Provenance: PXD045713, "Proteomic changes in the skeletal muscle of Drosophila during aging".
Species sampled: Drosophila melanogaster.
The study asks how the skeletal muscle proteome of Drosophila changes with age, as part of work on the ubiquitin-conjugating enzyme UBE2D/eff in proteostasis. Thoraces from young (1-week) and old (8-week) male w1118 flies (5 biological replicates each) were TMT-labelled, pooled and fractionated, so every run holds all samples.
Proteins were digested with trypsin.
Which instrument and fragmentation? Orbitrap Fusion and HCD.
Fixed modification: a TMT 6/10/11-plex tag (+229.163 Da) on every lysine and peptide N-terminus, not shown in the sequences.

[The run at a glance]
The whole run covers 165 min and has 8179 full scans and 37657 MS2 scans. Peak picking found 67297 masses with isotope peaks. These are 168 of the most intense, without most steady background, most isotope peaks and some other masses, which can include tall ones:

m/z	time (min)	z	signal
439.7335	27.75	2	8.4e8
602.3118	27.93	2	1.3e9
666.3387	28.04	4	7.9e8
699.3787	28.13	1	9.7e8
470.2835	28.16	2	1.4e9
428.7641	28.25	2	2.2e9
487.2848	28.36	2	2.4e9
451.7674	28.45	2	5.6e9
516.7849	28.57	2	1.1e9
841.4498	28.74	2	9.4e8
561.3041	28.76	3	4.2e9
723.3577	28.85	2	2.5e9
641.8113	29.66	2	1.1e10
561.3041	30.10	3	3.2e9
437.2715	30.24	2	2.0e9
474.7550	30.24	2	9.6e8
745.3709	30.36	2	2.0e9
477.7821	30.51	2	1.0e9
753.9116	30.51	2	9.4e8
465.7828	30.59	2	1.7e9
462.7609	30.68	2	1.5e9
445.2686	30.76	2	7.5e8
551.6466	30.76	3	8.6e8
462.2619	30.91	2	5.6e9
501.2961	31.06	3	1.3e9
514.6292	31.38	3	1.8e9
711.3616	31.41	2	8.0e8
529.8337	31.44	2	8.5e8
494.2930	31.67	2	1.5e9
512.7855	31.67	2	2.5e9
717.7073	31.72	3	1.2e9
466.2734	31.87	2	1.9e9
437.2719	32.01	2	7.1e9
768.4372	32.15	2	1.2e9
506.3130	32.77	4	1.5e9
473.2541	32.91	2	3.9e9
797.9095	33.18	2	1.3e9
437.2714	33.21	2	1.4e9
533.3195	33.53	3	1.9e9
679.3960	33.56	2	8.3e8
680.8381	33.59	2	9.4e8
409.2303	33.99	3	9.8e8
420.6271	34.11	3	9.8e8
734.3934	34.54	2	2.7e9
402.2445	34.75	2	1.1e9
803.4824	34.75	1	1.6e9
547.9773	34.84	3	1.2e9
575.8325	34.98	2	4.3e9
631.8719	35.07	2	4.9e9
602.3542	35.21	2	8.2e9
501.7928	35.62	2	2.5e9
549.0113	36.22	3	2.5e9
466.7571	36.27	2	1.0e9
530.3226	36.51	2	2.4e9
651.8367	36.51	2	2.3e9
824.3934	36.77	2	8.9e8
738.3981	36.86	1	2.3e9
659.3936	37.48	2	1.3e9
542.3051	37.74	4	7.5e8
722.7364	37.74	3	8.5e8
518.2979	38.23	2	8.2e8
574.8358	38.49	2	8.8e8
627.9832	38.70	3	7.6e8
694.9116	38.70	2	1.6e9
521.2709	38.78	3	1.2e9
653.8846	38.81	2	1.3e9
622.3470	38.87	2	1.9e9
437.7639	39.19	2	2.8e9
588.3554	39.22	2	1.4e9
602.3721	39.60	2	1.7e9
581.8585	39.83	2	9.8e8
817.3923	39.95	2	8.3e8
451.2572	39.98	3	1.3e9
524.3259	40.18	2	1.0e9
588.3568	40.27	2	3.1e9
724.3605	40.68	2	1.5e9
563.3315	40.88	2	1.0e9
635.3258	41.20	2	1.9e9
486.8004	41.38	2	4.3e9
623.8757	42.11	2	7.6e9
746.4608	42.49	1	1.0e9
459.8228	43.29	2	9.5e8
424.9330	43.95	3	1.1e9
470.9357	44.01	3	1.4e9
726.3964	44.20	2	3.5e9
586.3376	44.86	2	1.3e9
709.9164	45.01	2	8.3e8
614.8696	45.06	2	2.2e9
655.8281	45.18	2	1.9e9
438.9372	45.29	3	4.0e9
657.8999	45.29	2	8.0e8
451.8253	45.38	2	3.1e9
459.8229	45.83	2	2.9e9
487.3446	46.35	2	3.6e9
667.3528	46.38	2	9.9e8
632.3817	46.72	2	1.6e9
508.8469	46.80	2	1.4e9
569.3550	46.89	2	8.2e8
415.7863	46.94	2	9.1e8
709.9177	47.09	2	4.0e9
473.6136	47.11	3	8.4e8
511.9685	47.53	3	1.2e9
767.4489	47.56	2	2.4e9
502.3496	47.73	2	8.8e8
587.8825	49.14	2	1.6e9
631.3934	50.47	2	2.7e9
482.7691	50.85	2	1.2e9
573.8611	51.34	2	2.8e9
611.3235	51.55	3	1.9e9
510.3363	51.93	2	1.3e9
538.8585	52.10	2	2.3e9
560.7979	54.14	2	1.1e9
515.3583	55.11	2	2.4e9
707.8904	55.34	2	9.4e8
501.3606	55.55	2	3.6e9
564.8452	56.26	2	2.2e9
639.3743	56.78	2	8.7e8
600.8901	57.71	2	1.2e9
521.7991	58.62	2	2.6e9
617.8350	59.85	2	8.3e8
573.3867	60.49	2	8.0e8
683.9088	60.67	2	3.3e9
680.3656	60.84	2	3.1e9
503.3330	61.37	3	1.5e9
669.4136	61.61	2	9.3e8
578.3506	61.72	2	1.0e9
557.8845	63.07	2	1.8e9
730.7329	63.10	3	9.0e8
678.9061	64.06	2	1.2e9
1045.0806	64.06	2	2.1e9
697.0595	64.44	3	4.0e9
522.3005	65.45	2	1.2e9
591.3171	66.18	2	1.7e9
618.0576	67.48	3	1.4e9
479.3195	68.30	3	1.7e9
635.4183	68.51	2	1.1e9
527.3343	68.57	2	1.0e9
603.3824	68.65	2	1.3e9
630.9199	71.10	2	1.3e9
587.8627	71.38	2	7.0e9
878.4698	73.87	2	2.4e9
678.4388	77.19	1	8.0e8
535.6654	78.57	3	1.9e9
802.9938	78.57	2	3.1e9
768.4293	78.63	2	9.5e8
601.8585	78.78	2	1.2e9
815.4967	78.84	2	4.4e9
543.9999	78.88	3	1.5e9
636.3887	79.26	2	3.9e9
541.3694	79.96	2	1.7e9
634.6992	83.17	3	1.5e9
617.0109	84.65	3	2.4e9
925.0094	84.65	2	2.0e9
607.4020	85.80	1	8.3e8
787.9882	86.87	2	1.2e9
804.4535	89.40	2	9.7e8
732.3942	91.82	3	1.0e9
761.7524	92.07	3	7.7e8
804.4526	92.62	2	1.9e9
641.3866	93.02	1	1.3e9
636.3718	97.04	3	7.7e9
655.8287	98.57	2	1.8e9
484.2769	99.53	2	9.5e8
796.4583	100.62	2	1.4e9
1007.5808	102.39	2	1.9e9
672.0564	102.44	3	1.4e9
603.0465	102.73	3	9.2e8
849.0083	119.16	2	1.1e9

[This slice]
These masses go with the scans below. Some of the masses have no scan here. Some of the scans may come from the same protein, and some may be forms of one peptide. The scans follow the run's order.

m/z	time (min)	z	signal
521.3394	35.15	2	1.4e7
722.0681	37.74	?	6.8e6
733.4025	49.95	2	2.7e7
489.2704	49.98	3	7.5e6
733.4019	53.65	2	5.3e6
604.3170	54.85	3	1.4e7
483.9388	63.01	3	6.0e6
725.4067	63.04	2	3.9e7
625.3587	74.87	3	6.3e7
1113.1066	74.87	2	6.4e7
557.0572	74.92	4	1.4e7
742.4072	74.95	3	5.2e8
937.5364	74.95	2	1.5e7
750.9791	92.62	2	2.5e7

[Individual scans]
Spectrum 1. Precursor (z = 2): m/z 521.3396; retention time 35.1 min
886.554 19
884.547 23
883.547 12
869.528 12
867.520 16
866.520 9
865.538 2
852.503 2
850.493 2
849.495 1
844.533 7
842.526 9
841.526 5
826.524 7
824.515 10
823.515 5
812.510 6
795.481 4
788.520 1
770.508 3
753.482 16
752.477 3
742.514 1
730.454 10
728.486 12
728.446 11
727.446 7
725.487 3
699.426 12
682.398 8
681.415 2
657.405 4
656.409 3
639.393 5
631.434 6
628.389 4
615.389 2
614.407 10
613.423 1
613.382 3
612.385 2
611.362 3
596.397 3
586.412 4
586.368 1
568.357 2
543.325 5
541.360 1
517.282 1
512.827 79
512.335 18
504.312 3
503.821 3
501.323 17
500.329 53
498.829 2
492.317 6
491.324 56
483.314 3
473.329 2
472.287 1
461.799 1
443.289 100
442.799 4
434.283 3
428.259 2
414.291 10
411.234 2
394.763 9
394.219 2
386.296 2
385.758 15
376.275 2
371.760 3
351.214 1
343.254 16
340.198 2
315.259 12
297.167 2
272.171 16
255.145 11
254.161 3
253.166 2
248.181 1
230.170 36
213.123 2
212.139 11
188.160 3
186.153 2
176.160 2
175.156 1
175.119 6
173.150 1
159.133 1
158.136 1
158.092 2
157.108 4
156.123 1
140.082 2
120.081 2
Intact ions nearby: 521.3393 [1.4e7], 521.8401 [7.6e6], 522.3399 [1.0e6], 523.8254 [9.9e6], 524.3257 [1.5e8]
Match: LASLRPR (confidence 0.99)
Fragment matches: 157.108 y1-H2O, 158.092 y1-NH3, 175.119 y1, 230.170 intact tag, 254.161 y2-H2O, 255.145 y2-NH3, 272.171 y2, 315.259 a1, 343.254 b1, 385.758 b5++, 386.296 a2, 414.291 b2, 428.259 internal-ASLR, 434.283 b6++, 473.329 a3, 483.314 b3-H2O, 501.323 b3, 512.335 p-H2O++, 512.827 p-NH3++, 541.360 y4, 586.412 a4, 596.397 b4-H2O, 611.362 y5-NH3, 614.407 b4, 628.389 y5, 681.415 y6-H2O, 682.398 y6-NH3, 699.426 y6, 742.514 a5, 753.482 b5-NH3, 770.508 b5

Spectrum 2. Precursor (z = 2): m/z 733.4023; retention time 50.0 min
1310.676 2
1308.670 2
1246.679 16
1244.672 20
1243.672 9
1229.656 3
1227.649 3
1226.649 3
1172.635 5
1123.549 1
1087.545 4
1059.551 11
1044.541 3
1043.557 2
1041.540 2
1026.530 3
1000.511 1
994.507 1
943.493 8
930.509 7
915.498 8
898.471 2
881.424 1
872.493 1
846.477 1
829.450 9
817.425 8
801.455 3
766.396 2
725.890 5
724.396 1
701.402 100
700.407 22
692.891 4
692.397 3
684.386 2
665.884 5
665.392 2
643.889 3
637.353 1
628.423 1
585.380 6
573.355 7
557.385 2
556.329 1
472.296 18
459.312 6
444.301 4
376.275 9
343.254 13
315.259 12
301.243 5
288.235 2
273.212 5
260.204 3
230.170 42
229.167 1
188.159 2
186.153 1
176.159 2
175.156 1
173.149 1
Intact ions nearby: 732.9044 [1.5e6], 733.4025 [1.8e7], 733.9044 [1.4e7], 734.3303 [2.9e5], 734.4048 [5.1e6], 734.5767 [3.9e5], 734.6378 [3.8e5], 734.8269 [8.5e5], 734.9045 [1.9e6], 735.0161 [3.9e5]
Match: IELDENM(ox)K (confidence 0.99)
Fragment matches: 230.170 intact tag, 315.259 a1, 343.254 b1, 376.275 y1, 444.301 a2, 459.312 y2-CH4SO, 472.296 b2, 557.385 a3, 573.355 y3-CH4SO, 585.380 b3, 637.353 y3, 700.407 b4, 701.402 p-CH4SO++, 724.396 p-H2O++, 766.396 y4, 801.455 a5, 817.425 y5-CH4SO, 829.450 b5, 881.424 y5, 915.498 a6, 930.509 y6-CH4SO, 943.493 b6, 994.507 y6, 1026.530 b7-CH4SO, 1059.551 y7-CH4SO, 1123.549 y7

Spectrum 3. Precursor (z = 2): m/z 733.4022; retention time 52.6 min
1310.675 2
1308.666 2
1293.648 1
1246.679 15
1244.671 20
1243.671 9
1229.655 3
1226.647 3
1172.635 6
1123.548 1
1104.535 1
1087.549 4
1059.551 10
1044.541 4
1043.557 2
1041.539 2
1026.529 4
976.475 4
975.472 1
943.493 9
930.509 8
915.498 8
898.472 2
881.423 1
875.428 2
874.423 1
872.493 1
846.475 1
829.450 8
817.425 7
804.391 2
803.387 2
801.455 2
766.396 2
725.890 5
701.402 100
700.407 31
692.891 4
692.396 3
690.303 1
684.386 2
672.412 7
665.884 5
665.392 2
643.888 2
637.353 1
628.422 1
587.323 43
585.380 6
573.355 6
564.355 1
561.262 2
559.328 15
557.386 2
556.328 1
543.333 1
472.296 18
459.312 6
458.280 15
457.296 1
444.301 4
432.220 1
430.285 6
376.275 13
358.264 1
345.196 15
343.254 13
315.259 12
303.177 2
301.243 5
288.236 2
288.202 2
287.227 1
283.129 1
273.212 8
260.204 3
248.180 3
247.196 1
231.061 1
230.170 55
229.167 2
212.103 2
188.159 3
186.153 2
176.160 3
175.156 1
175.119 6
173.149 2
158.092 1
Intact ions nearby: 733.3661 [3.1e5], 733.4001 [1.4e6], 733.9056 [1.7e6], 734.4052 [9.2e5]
The same precursor as scan 2, but 3 min later. Shared peaks include that scan's b4, b5, b6, y1, y3, y4, y5 and y7.
Match: IELDENM(ox)K (confidence 0.99)
Fragment matches: 230.170 intact tag, 315.259 a1, 343.254 b1, 358.264 y1-H2O, 376.275 y1, 444.301 a2, 459.312 y2-CH4SO, 472.296 b2, 557.386 a3, 573.355 y3-CH4SO, 585.380 b3, 637.353 y3, 672.412 a4, 700.407 b4, 701.402 p-CH4SO++, 766.396 y4, 801.455 a5, 817.425 y5-CH4SO, 829.450 b5, 881.423 y5, 915.498 a6, 930.509 y6-CH4SO, 943.493 b6, 1026.529 b7-CH4SO, 1059.551 y7-CH4SO, 1123.548 y7

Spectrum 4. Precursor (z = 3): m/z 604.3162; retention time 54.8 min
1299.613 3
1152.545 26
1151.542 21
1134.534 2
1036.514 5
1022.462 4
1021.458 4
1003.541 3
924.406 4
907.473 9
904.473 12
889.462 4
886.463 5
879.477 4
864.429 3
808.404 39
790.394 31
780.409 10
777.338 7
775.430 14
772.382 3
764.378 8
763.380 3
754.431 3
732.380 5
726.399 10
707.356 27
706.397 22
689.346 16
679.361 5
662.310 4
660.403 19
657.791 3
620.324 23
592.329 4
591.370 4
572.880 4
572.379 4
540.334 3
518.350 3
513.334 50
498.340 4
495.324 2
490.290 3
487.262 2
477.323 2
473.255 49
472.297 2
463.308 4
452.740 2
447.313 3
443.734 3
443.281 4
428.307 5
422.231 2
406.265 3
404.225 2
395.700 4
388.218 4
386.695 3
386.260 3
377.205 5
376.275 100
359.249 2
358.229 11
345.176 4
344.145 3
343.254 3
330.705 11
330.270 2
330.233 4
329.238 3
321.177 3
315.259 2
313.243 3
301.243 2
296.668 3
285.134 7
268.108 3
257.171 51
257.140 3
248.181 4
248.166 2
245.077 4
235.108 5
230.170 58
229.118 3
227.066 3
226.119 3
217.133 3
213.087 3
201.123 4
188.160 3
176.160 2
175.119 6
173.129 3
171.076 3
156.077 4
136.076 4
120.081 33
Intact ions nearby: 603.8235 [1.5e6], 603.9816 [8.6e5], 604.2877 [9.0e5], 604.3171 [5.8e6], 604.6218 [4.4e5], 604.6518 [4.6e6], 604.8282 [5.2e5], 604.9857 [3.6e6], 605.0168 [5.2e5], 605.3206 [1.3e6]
Match: QDFSTVEDFHK (confidence 0.99)
Fragment matches: 120.081 immonium F, 173.129 internal-TV-CO, 201.123 internal-TV, 227.066 internal-ED-H2O, 229.118 internal-VE, 230.170 intact tag, 235.108 internal-FS, 245.077 internal-ED, 257.140 internal-FH-CO, 257.171 y2++, 285.134 internal-FH, 330.233 a1, 330.705 y3++, 344.145 internal-VED, 358.229 b1, 359.249 y1-NH3, 376.275 y1, 388.218 y4++, 443.734 y5-H2O++, 452.740 y5++, 473.255 b2, 495.324 y2-H2O, 513.334 y2, 592.329 a3, 620.324 b3, 660.403 y3, 679.361 a4, 689.346 b4-H2O, 707.356 b4, 775.430 y4, 780.409 a5, 790.394 b5-H2O, 808.404 b5, 879.477 a6, 886.463 y5-H2O, 889.462 b6-H2O, 904.473 y5, 907.473 b6, 1003.541 y6, 1036.514 b7, 1151.542 b8, 1152.545 b8 iso1

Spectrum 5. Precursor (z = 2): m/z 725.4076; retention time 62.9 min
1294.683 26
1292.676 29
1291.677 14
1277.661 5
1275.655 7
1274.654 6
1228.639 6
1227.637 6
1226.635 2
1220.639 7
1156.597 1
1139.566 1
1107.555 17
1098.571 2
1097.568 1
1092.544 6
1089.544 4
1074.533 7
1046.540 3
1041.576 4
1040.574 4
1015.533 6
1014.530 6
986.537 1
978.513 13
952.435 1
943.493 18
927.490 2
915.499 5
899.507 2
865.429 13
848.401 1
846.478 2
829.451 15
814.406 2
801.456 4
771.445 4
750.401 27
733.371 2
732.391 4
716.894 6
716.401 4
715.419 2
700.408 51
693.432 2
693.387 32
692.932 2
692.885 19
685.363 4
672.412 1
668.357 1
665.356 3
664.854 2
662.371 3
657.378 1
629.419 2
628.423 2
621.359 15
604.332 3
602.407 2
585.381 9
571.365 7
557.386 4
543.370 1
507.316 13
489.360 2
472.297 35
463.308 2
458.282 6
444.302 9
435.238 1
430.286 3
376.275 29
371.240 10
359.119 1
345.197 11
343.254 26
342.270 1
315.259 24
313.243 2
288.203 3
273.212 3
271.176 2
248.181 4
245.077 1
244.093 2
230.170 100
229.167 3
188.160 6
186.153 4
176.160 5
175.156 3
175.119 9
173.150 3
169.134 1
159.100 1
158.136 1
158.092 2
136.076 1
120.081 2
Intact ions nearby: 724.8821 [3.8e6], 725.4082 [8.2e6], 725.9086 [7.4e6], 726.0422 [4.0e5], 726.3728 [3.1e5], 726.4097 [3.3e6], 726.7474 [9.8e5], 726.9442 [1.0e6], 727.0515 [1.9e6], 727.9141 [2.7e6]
Against scan 3, the neutral mass is about 15.99 Da lighter. Recurring here: scan 3's b1, b2, b3, b4, b5, b6 and y1. Moved by the same mass: that scan's y3 to 621.359, y4 to 750.401, y5 to 865.429, y7 to 1107.555.
Match: IELDENMK (confidence 0.99)
Fragment matches: 230.170 intact tag, 244.093 internal-EN, 245.077 internal-DE, 315.259 a1, 343.254 b1, 359.119 internal-DEN, 376.275 y1, 444.302 a2, 472.297 b2, 507.316 y2, 557.386 a3, 585.381 b3, 604.332 y3-NH3, 621.359 y3, 672.412 a4, 700.408 b4, 716.401 p-H2O++, 716.894 p-NH3++, 732.391 y4-H2O, 733.371 y4-NH3, 750.401 y4, 801.456 a5, 829.451 b5, 848.401 y5-NH3, 865.429 y5, 915.499 a6, 943.493 b6, 978.513 y6, 1046.540 a7, 1074.533 b7, 1089.544 y7-H2O, 1107.555 y7
Apparently also in the isolation window: DLLEAQDM(ox)IR (2+), giving 175.119 y1, 288.203 y2, 435.238 y3, 458.282 b2, 571.365 b3, 771.445 b5, 899.507 b6, 1014.530 b7, 1274.654 b9

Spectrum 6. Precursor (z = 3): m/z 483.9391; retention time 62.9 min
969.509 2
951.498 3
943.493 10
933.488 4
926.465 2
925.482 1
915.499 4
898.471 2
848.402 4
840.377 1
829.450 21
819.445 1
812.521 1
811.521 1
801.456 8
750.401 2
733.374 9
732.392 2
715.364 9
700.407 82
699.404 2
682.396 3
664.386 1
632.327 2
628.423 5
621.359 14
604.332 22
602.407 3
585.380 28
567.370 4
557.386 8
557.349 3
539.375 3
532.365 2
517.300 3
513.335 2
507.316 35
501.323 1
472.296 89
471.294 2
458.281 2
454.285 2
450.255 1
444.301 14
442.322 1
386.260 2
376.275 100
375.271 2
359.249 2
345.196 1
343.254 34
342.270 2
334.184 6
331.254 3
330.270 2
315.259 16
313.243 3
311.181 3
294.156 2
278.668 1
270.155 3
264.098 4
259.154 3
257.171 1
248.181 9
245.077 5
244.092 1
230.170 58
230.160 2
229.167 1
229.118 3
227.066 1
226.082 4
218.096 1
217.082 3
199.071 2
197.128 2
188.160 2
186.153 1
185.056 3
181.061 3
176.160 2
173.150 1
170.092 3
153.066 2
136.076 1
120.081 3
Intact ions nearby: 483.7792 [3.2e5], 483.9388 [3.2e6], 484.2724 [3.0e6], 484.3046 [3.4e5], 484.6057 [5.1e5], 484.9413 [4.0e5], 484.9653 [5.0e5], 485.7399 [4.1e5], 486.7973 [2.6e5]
The same neutral mass as scan 5, in a different charge state and at about the same time. Recurring here: that scan's b3, b4, b5, b6, y1, y2, y3 and y4.
Match: IELDENMK (confidence 0.99)
Fragment matches: 217.082 internal-DE-CO, 226.082 internal-EN-H2O, 227.066 internal-DE-H2O, 229.118 internal-LD, 230.170 intact tag, 244.092 internal-EN, 245.077 internal-DE, 311.181 y3++, 315.259 a1, 343.254 b1, 359.249 y1-NH3, 376.275 y1, 444.301 a2, 454.285 b2-H2O, 472.296 b2, 507.316 y2, 557.386 a3, 567.370 b3-H2O, 585.380 b3, 604.332 y3-NH3, 621.359 y3, 682.396 b4-H2O, 700.407 b4, 732.392 y4-H2O, 733.374 y4-NH3, 750.401 y4, 801.456 a5, 829.450 b5, 848.402 y5-NH3, 915.499 a6, 925.482 b6-H2O, 926.465 b6-NH3, 943.493 b6

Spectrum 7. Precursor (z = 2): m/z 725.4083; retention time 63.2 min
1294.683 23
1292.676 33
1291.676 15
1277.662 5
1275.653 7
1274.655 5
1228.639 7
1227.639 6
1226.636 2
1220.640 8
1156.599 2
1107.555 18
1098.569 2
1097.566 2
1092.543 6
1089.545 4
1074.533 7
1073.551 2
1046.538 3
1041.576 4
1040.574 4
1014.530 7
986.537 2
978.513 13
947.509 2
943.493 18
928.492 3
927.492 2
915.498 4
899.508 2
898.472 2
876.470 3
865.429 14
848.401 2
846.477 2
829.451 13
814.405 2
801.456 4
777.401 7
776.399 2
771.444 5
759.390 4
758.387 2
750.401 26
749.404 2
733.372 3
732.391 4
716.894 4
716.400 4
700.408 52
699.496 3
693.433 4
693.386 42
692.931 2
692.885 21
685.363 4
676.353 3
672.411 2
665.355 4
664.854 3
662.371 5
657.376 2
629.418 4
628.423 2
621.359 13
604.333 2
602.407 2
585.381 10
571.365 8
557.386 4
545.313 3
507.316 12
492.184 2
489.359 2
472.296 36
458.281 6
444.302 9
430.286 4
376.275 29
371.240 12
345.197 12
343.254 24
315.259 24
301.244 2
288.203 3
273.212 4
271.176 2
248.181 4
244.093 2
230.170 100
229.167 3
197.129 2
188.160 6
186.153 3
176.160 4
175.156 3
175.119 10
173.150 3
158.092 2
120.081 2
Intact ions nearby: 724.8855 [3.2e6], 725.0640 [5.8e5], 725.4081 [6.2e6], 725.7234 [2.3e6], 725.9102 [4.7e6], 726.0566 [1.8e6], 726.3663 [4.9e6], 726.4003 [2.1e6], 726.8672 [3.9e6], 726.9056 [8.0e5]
Same precursor as scan 5 and at about the same time. Recurring here: scan 5's b7, y1, y2, y3, y4, y5, y6 and y7.
Match: IELDENMK (confidence 0.99)
Fragment matches: 230.170 intact tag, 244.093 internal-EN, 315.259 a1, 343.254 b1, 376.275 y1, 444.302 a2, 472.296 b2, 507.316 y2, 557.386 a3, 585.381 b3, 604.333 y3-NH3, 621.359 y3, 672.411 a4, 700.408 b4, 716.400 p-H2O++, 716.894 p-NH3++, 732.391 y4-H2O, 733.372 y4-NH3, 750.401 y4, 801.456 a5, 829.451 b5, 848.401 y5-NH3, 865.429 y5, 915.498 a6, 943.493 b6, 978.513 y6, 1046.538 a7, 1074.533 b7, 1089.545 y7-H2O, 1107.555 y7
Apparently also in the isolation window: DLLEAQDM(ox)IR (2+), giving 175.119 y1, 288.203 y2, 458.281 b2, 571.365 b3, 771.444 b5, 899.508 b6, 1014.530 b7, 1274.655 b9

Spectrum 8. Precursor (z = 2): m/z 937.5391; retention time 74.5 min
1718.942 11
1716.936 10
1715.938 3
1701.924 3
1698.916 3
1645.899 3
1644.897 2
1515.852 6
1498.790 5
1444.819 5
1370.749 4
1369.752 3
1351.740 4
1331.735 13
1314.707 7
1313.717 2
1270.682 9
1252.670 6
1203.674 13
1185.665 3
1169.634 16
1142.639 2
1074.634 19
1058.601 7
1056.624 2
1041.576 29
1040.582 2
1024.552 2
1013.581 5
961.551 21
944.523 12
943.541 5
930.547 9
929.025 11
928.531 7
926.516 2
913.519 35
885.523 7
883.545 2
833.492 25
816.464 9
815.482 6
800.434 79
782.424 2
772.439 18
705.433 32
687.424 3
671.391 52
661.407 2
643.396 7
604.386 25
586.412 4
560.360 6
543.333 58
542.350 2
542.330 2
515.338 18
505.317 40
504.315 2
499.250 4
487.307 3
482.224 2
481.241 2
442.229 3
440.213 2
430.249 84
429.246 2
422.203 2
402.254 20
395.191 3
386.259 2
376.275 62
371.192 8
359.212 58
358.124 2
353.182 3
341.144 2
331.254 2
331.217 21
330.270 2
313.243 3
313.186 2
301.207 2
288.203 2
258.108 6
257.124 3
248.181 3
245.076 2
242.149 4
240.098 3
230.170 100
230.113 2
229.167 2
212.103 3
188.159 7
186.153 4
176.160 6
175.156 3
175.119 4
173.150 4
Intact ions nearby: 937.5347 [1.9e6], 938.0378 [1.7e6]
Match: EAIQELQQTVEK (confidence 0.99)
Fragment matches: 212.103 internal-QT-H2O, 230.113 internal-QT, 230.170 intact tag, 240.098 internal-QE-H2O, 242.149 internal-IQ, 257.124 internal-QQ, 258.108 internal-QE, 313.186 internal-AIQ, 331.217 a1, 353.182 internal-IQE-H2O, 359.212 b1, 371.192 internal-IQE, 376.275 y1, 402.254 a2, 430.249 b2, 442.229 internal-AIQE, 487.307 y2-H2O, 499.250 internal-QELQ, 505.317 y2, 515.338 a3, 543.333 b3, 604.386 y3, 643.396 a4, 671.391 b4, 687.424 y4-H2O, 705.433 y4, 772.439 a5, 782.424 b5-H2O, 800.434 b5, 815.482 y5-H2O, 816.464 y5-NH3, 833.492 y5, 885.523 a6, 913.519 b6, 928.531 p-H2O++, 929.025 p-NH3++, 943.541 y6-H2O, 944.523 y6-NH3, 961.551 y6, 1013.581 a7, 1024.552 b7-NH3, 1041.576 b7, 1056.624 y7-H2O, 1074.634 y7, 1169.634 b8, 1185.665 y8-H2O, 1203.674 y8, 1252.670 b9-H2O, 1270.682 b9, 1313.717 y9-H2O, 1314.707 y9-NH3, 1331.735 y9, 1351.740 b10-H2O, 1369.752 b10, 1370.749 b10 iso1, 1444.819 y10, 1498.790 b11, 1515.852 y11

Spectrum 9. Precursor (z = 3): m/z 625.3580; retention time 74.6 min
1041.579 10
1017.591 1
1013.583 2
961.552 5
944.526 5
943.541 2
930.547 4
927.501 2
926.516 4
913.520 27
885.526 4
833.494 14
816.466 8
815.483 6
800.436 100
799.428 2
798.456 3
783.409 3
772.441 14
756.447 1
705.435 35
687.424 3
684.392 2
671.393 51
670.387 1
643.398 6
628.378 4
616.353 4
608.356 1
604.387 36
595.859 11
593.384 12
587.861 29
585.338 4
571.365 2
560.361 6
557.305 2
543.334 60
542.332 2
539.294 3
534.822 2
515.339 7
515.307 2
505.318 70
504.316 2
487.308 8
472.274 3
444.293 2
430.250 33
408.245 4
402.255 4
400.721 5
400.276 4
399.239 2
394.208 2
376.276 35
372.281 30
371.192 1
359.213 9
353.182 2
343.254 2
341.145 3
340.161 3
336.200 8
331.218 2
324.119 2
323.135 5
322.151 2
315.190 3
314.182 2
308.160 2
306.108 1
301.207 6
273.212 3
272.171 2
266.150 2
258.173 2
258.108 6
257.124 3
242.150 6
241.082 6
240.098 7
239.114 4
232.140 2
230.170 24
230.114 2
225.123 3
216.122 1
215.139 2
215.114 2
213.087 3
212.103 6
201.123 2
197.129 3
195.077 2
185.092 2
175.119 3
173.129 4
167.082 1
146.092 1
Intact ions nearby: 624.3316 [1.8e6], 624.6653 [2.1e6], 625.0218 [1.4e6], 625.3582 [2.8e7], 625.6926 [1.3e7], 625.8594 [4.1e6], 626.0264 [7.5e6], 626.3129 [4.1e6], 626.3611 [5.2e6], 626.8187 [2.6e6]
The same neutral mass as scan 8, at another charge and at about the same time. Shared peaks include that scan's b6, b7, y1, y2, y3, y4, y5 and y6.
Match: EAIQELQQTVEK (confidence 0.99)
Fragment matches: 173.129 internal-TV-CO, 201.123 internal-TV, 212.103 internal-QT-H2O, 230.114 internal-QT, 230.170 intact tag, 240.098 internal-QE-H2O, 242.150 internal-IQ, 257.124 internal-QQ, 258.108 internal-QE, 331.218 a1, 353.182 internal-IQE-H2O, 359.213 b1, 371.192 internal-IQE, 376.276 y1, 402.255 a2, 408.245 y5-H2O++, 430.250 b2, 472.274 y6-H2O++, 487.308 y2-H2O, 505.318 y2, 515.339 a3, 543.334 b3, 604.387 y3, 643.398 a4, 671.393 b4, 687.424 y4-H2O, 705.435 y4, 772.441 a5, 783.409 b5-NH3, 800.436 b5, 815.483 y5-H2O, 816.466 y5-NH3, 833.494 y5, 885.526 a6, 913.520 b6, 943.541 y6-H2O, 944.526 y6-NH3, 961.552 y6, 1013.583 a7, 1041.579 b7

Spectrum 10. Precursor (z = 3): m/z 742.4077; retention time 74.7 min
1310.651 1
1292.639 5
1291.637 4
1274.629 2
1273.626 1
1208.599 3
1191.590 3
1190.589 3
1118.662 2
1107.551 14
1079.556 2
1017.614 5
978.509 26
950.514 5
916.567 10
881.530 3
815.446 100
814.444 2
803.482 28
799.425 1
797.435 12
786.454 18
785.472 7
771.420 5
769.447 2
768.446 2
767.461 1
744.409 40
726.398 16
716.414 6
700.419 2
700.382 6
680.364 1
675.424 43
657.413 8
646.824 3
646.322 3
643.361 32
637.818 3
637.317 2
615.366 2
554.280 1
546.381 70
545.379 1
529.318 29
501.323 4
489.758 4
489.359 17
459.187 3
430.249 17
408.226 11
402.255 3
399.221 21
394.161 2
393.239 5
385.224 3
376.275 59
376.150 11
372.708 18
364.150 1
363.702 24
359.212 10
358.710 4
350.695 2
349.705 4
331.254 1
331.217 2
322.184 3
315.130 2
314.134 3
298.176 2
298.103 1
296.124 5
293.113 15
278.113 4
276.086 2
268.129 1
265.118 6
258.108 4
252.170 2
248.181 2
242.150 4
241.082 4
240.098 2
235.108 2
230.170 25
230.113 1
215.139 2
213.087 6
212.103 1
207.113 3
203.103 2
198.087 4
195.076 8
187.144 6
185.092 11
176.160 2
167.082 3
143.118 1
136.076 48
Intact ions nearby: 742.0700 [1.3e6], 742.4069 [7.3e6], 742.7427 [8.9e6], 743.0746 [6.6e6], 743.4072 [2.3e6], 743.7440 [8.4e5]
Match: EAVNTAYETTLQEGLK (confidence 0.99)
Fragment matches: 136.076 immonium Y, 185.092 internal-TT-H2O, 187.144 internal-TL-CO, 203.103 internal-TT, 207.113 internal-AY-CO, 215.139 internal-TL, 230.113 internal-QE-CO, 230.170 intact tag, 235.108 internal-AY, 240.098 internal-QE-H2O, 242.150 internal-LQ, 258.108 internal-QE, 265.118 internal-YE-CO, 293.113 internal-YE, 315.130 internal-QEG, 331.217 a1, 359.212 b1, 364.150 internal-AYE, 376.150 internal-YET-H2O, 376.275 y1, 393.239 y5-H2O++, 394.161 internal-YET, 402.255 a2, 430.249 b2, 489.359 y2, 501.323 a3, 529.318 b3, 546.381 y3, 615.366 a4, 643.361 b4, 657.413 y4-H2O, 675.424 y4, 716.414 a5, 726.398 b5-H2O, 744.409 b5, 785.472 y5-H2O, 786.454 y5-NH3, 797.435 b6-H2O, 803.482 y5, 815.446 b6, 916.567 y6, 950.514 a7, 978.509 b7, 1017.614 y7, 1079.556 a8, 1107.551 b8, 1118.662 y8, 1190.589 b9-H2O, 1191.590 b9-H2O iso1, 1208.599 b9, 1291.637 b10-H2O, 1292.639 b10-H2O iso1

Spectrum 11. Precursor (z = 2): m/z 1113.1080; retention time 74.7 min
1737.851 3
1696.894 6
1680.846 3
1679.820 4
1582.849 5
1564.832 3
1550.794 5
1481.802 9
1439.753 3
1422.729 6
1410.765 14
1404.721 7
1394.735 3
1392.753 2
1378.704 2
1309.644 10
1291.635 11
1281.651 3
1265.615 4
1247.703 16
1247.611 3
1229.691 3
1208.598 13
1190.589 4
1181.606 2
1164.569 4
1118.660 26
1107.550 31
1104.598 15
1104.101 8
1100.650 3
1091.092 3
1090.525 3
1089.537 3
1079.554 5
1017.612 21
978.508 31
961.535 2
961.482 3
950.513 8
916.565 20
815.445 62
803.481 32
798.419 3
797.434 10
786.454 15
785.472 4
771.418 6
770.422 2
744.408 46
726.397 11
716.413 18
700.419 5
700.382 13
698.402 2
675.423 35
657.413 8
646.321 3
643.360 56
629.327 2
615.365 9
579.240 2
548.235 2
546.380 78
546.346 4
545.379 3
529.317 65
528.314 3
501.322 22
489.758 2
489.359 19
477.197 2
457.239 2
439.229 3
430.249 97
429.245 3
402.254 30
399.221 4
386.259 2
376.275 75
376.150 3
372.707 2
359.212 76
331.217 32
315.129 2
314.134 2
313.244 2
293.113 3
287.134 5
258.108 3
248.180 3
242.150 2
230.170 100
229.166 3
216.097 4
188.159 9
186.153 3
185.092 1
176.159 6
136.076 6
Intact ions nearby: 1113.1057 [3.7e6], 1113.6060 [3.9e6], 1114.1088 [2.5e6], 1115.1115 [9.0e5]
Same neutral mass as scan 10, in a different charge state and at about the same time. Recurring here: scan 10's y1, y2, y3, y4, y5, y6, y7 and y8.
Match: EAVNTAYETTLQEGLK (confidence 0.99)
Fragment matches: 136.076 immonium Y, 216.097 internal-NT, 230.170 intact tag, 242.150 internal-LQ, 258.108 internal-QE, 287.134 internal-NTA, 293.113 internal-YE, 315.129 internal-QEG, 331.217 a1, 359.212 b1, 376.275 y1, 402.254 a2, 430.249 b2, 489.359 y2, 501.322 a3, 529.317 b3, 546.380 y3, 615.365 a4, 643.360 b4, 657.413 y4-H2O, 675.423 y4, 716.413 a5, 726.397 b5-H2O, 744.408 b5, 785.472 y5-H2O, 786.454 y5-NH3, 797.434 b6-H2O, 798.419 b6-NH3, 803.481 y5, 815.445 b6, 916.565 y6, 950.513 a7, 961.482 b7-NH3, 978.508 b7, 1017.612 y7, 1079.554 a8, 1089.537 b8-H2O, 1090.525 b8-NH3, 1100.650 y8-H2O, 1104.101 p-H2O++, 1104.598 p-NH3++, 1107.550 b8, 1118.660 y8, 1190.589 b9-H2O, 1208.598 b9, 1229.691 y9-H2O, 1247.703 y9, 1281.651 a10, 1291.635 b10-H2O, 1309.644 b10, 1392.753 y10-H2O, 1394.735 a11, 1404.721 b11-H2O, 1410.765 y10, 1422.729 b11, 1481.802 y11, 1550.794 b12, 1564.832 y12-H2O, 1582.849 y12, 1679.820 b13, 1696.894 y13

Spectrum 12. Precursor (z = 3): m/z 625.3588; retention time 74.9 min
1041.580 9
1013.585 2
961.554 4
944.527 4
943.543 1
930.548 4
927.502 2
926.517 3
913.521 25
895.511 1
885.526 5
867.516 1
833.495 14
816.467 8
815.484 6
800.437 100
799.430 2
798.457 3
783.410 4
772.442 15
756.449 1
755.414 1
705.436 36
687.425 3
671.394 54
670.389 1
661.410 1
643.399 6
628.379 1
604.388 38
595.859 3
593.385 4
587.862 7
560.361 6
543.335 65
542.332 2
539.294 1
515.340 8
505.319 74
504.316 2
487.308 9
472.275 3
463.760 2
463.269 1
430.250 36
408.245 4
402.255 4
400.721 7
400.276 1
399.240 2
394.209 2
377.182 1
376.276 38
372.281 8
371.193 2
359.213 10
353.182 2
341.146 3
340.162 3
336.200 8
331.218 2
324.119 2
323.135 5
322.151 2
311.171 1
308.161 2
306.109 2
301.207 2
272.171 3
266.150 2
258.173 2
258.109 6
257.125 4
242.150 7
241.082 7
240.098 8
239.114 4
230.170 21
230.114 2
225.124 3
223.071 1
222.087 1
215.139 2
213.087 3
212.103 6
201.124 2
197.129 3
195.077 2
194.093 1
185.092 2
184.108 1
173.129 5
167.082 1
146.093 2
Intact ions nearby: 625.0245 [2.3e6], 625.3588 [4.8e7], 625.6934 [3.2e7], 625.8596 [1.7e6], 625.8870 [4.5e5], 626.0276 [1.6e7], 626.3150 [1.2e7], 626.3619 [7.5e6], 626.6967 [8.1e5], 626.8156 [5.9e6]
The same precursor as scan 9 and at about the same time. The peaks in common include that scan's b6, b7, y1, y2, y3, y4, y5 and y6.
Match: EAIQELQQTVEK (confidence 0.99)
Fragment matches: 173.129 internal-TV-CO, 201.124 internal-TV, 212.103 internal-QT-H2O, 230.114 internal-QT, 230.170 intact tag, 240.098 internal-QE-H2O, 242.150 internal-IQ, 257.125 internal-QQ, 258.109 internal-QE, 331.218 a1, 353.182 internal-IQE-H2O, 359.213 b1, 371.193 internal-IQE, 376.276 y1, 402.255 a2, 408.245 y5-H2O++, 430.250 b2, 472.275 y6-H2O++, 487.308 y2-H2O, 505.319 y2, 515.340 a3, 543.335 b3, 604.388 y3, 643.399 a4, 671.394 b4, 687.425 y4-H2O, 705.436 y4, 772.442 a5, 783.410 b5-NH3, 800.437 b5, 815.484 y5-H2O, 816.467 y5-NH3, 833.495 y5, 885.526 a6, 895.511 b6-H2O, 913.521 b6, 943.543 y6-H2O, 944.527 y6-NH3, 961.554 y6, 1013.585 a7, 1041.580 b7

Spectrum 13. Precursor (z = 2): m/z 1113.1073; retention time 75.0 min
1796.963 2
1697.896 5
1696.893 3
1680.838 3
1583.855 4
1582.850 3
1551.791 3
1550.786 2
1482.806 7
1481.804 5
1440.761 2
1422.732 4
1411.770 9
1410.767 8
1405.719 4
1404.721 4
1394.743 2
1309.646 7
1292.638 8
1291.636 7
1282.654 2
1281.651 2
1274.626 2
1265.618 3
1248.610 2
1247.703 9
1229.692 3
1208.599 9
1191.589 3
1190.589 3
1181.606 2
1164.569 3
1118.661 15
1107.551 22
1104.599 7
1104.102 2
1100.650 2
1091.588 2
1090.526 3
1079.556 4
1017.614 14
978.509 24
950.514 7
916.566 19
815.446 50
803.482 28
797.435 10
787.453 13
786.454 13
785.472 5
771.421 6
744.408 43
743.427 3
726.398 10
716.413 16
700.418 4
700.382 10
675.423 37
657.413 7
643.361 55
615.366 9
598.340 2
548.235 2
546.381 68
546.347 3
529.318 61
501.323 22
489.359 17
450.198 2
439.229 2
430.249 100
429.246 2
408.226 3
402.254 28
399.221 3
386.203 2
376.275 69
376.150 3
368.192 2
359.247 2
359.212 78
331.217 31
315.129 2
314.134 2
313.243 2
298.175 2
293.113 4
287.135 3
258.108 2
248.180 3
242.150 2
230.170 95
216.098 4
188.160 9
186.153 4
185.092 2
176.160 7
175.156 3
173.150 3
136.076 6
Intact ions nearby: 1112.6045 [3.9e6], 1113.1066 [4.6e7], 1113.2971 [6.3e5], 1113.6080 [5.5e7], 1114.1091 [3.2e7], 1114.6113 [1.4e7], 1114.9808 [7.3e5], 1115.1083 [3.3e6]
The same neutral mass as scan 10, in a different charge state and at about the same time. The peaks in common include that scan's y1, y2, y3, y4, y5, y6, y7 and y8.
Match: EAVNTAYETTLQEGLK (confidence 0.99)
Fragment matches: 136.076 immonium Y, 216.098 internal-NT, 230.170 intact tag, 242.150 internal-LQ, 258.108 internal-QE, 287.135 internal-NTA, 293.113 internal-YE, 315.129 internal-QEG, 331.217 a1, 359.212 b1, 359.247 y1-NH3, 376.275 y1, 386.203 internal-AVNT, 402.254 a2, 430.249 b2, 450.198 internal-NTAY, 489.359 y2, 501.323 a3, 529.318 b3, 546.381 y3, 615.366 a4, 643.361 b4, 657.413 y4-H2O, 675.423 y4, 716.413 a5, 726.398 b5-H2O, 744.408 b5, 785.472 y5-H2O, 786.454 y5-NH3, 787.453 a6, 797.435 b6-H2O, 803.482 y5, 815.446 b6, 916.566 y6, 950.514 a7, 978.509 b7, 1017.614 y7, 1079.556 a8, 1090.526 b8-NH3, 1100.650 y8-H2O, 1104.102 p-H2O++, 1104.599 p-NH3++, 1107.551 b8, 1118.661 y8, 1190.589 b9-H2O, 1191.589 b9-H2O iso1, 1208.599 b9, 1229.692 y9-H2O, 1247.703 y9, 1281.651 a10, 1282.654 a10 iso1, 1291.636 b10-H2O, 1292.638 b10-H2O iso1, 1309.646 b10, 1394.743 a11, 1404.721 b11-H2O, 1405.719 b11-H2O iso1, 1410.767 y10, 1411.770 y10 iso1, 1422.732 b11, 1481.804 y11, 1482.806 y11 iso1, 1550.786 b12, 1551.791 b12 iso1, 1582.850 y12, 1583.855 y12 iso1, 1696.893 y13, 1697.896 y13 iso1

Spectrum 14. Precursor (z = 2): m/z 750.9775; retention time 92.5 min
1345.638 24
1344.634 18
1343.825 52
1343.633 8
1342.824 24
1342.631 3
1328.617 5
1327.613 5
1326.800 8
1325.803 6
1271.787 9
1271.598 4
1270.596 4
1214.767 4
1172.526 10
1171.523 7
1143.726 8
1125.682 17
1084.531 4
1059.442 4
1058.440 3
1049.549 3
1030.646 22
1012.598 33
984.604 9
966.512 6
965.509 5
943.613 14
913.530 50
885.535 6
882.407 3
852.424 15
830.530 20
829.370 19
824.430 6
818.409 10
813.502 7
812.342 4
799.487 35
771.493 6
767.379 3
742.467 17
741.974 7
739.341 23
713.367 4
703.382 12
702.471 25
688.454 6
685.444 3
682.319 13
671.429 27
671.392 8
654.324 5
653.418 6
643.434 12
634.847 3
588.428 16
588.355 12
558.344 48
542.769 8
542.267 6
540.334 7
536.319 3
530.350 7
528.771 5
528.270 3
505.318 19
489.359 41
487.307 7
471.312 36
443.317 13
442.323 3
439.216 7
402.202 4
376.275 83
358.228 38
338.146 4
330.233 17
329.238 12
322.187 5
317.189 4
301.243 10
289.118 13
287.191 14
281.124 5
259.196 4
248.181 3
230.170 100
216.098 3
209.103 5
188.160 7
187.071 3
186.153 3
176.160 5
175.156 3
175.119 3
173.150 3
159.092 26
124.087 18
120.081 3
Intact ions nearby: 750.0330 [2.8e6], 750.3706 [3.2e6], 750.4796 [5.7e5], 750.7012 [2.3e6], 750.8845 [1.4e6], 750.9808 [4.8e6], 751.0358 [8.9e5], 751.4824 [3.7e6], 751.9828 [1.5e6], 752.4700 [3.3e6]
Match: GALSLQNVLK (confidence 0.99)
Fragment matches: 230.170 intact tag, 259.196 a1, 287.191 b1, 330.233 a2, 358.228 b2, 376.275 y1, 443.317 a3, 471.312 b3, 489.359 y2, 530.350 a4, 540.334 b4-H2O, 558.344 b4, 588.428 y3, 643.434 a5, 653.418 b5-H2O, 671.429 b5, 685.444 y4-NH3, 702.471 y4, 741.974 p-H2O++, 742.467 p-NH3++, 771.493 a6, 799.487 b6, 813.502 y5-NH3, 830.530 y5, 885.535 a7, 913.530 b7, 943.613 y6, 984.604 a8, 1012.598 b8, 1030.646 y7, 1125.682 b9, 1143.726 y8, 1214.767 y9

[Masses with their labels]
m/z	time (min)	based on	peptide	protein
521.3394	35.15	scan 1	LASLRPR	rhea
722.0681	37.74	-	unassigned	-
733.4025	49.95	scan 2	IELDENM(ox)K	rhea
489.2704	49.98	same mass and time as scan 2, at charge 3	IELDENM(ox)K	rhea
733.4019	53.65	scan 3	IELDENM(ox)K	rhea
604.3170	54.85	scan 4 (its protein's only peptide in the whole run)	QDFSTVEDFHK	Elmod (rests on one peptide)
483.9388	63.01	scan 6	IELDENMK	rhea
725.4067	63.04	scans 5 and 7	IELDENMK	rhea
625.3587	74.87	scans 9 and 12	EAIQELQQTVEK	rhea
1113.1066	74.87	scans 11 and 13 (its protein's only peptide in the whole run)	EAVNTAYETTLQEGLK	Echs1 (rests on one peptide)
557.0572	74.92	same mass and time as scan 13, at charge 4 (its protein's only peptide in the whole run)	EAVNTAYETTLQEGLK	Echs1 (rests on one peptide)
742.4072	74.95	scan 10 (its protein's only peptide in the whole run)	EAVNTAYETTLQEGLK	Echs1 (rests on one peptide)
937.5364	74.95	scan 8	EAIQELQQTVEK	rhea
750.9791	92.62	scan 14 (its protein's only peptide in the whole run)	GALSLQNVLK	LD28549p (Q95RI2) (rests on one peptide)

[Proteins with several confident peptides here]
- Scans 1, 2, 3, 5, 6, 7, 8, 9 and 12: 3 peptides of Rhea, isoform B (rhea, Q9VSL8). These scans cover residues 1811-1822, 2327-2333 and 2340-2347 of its 2836 residues.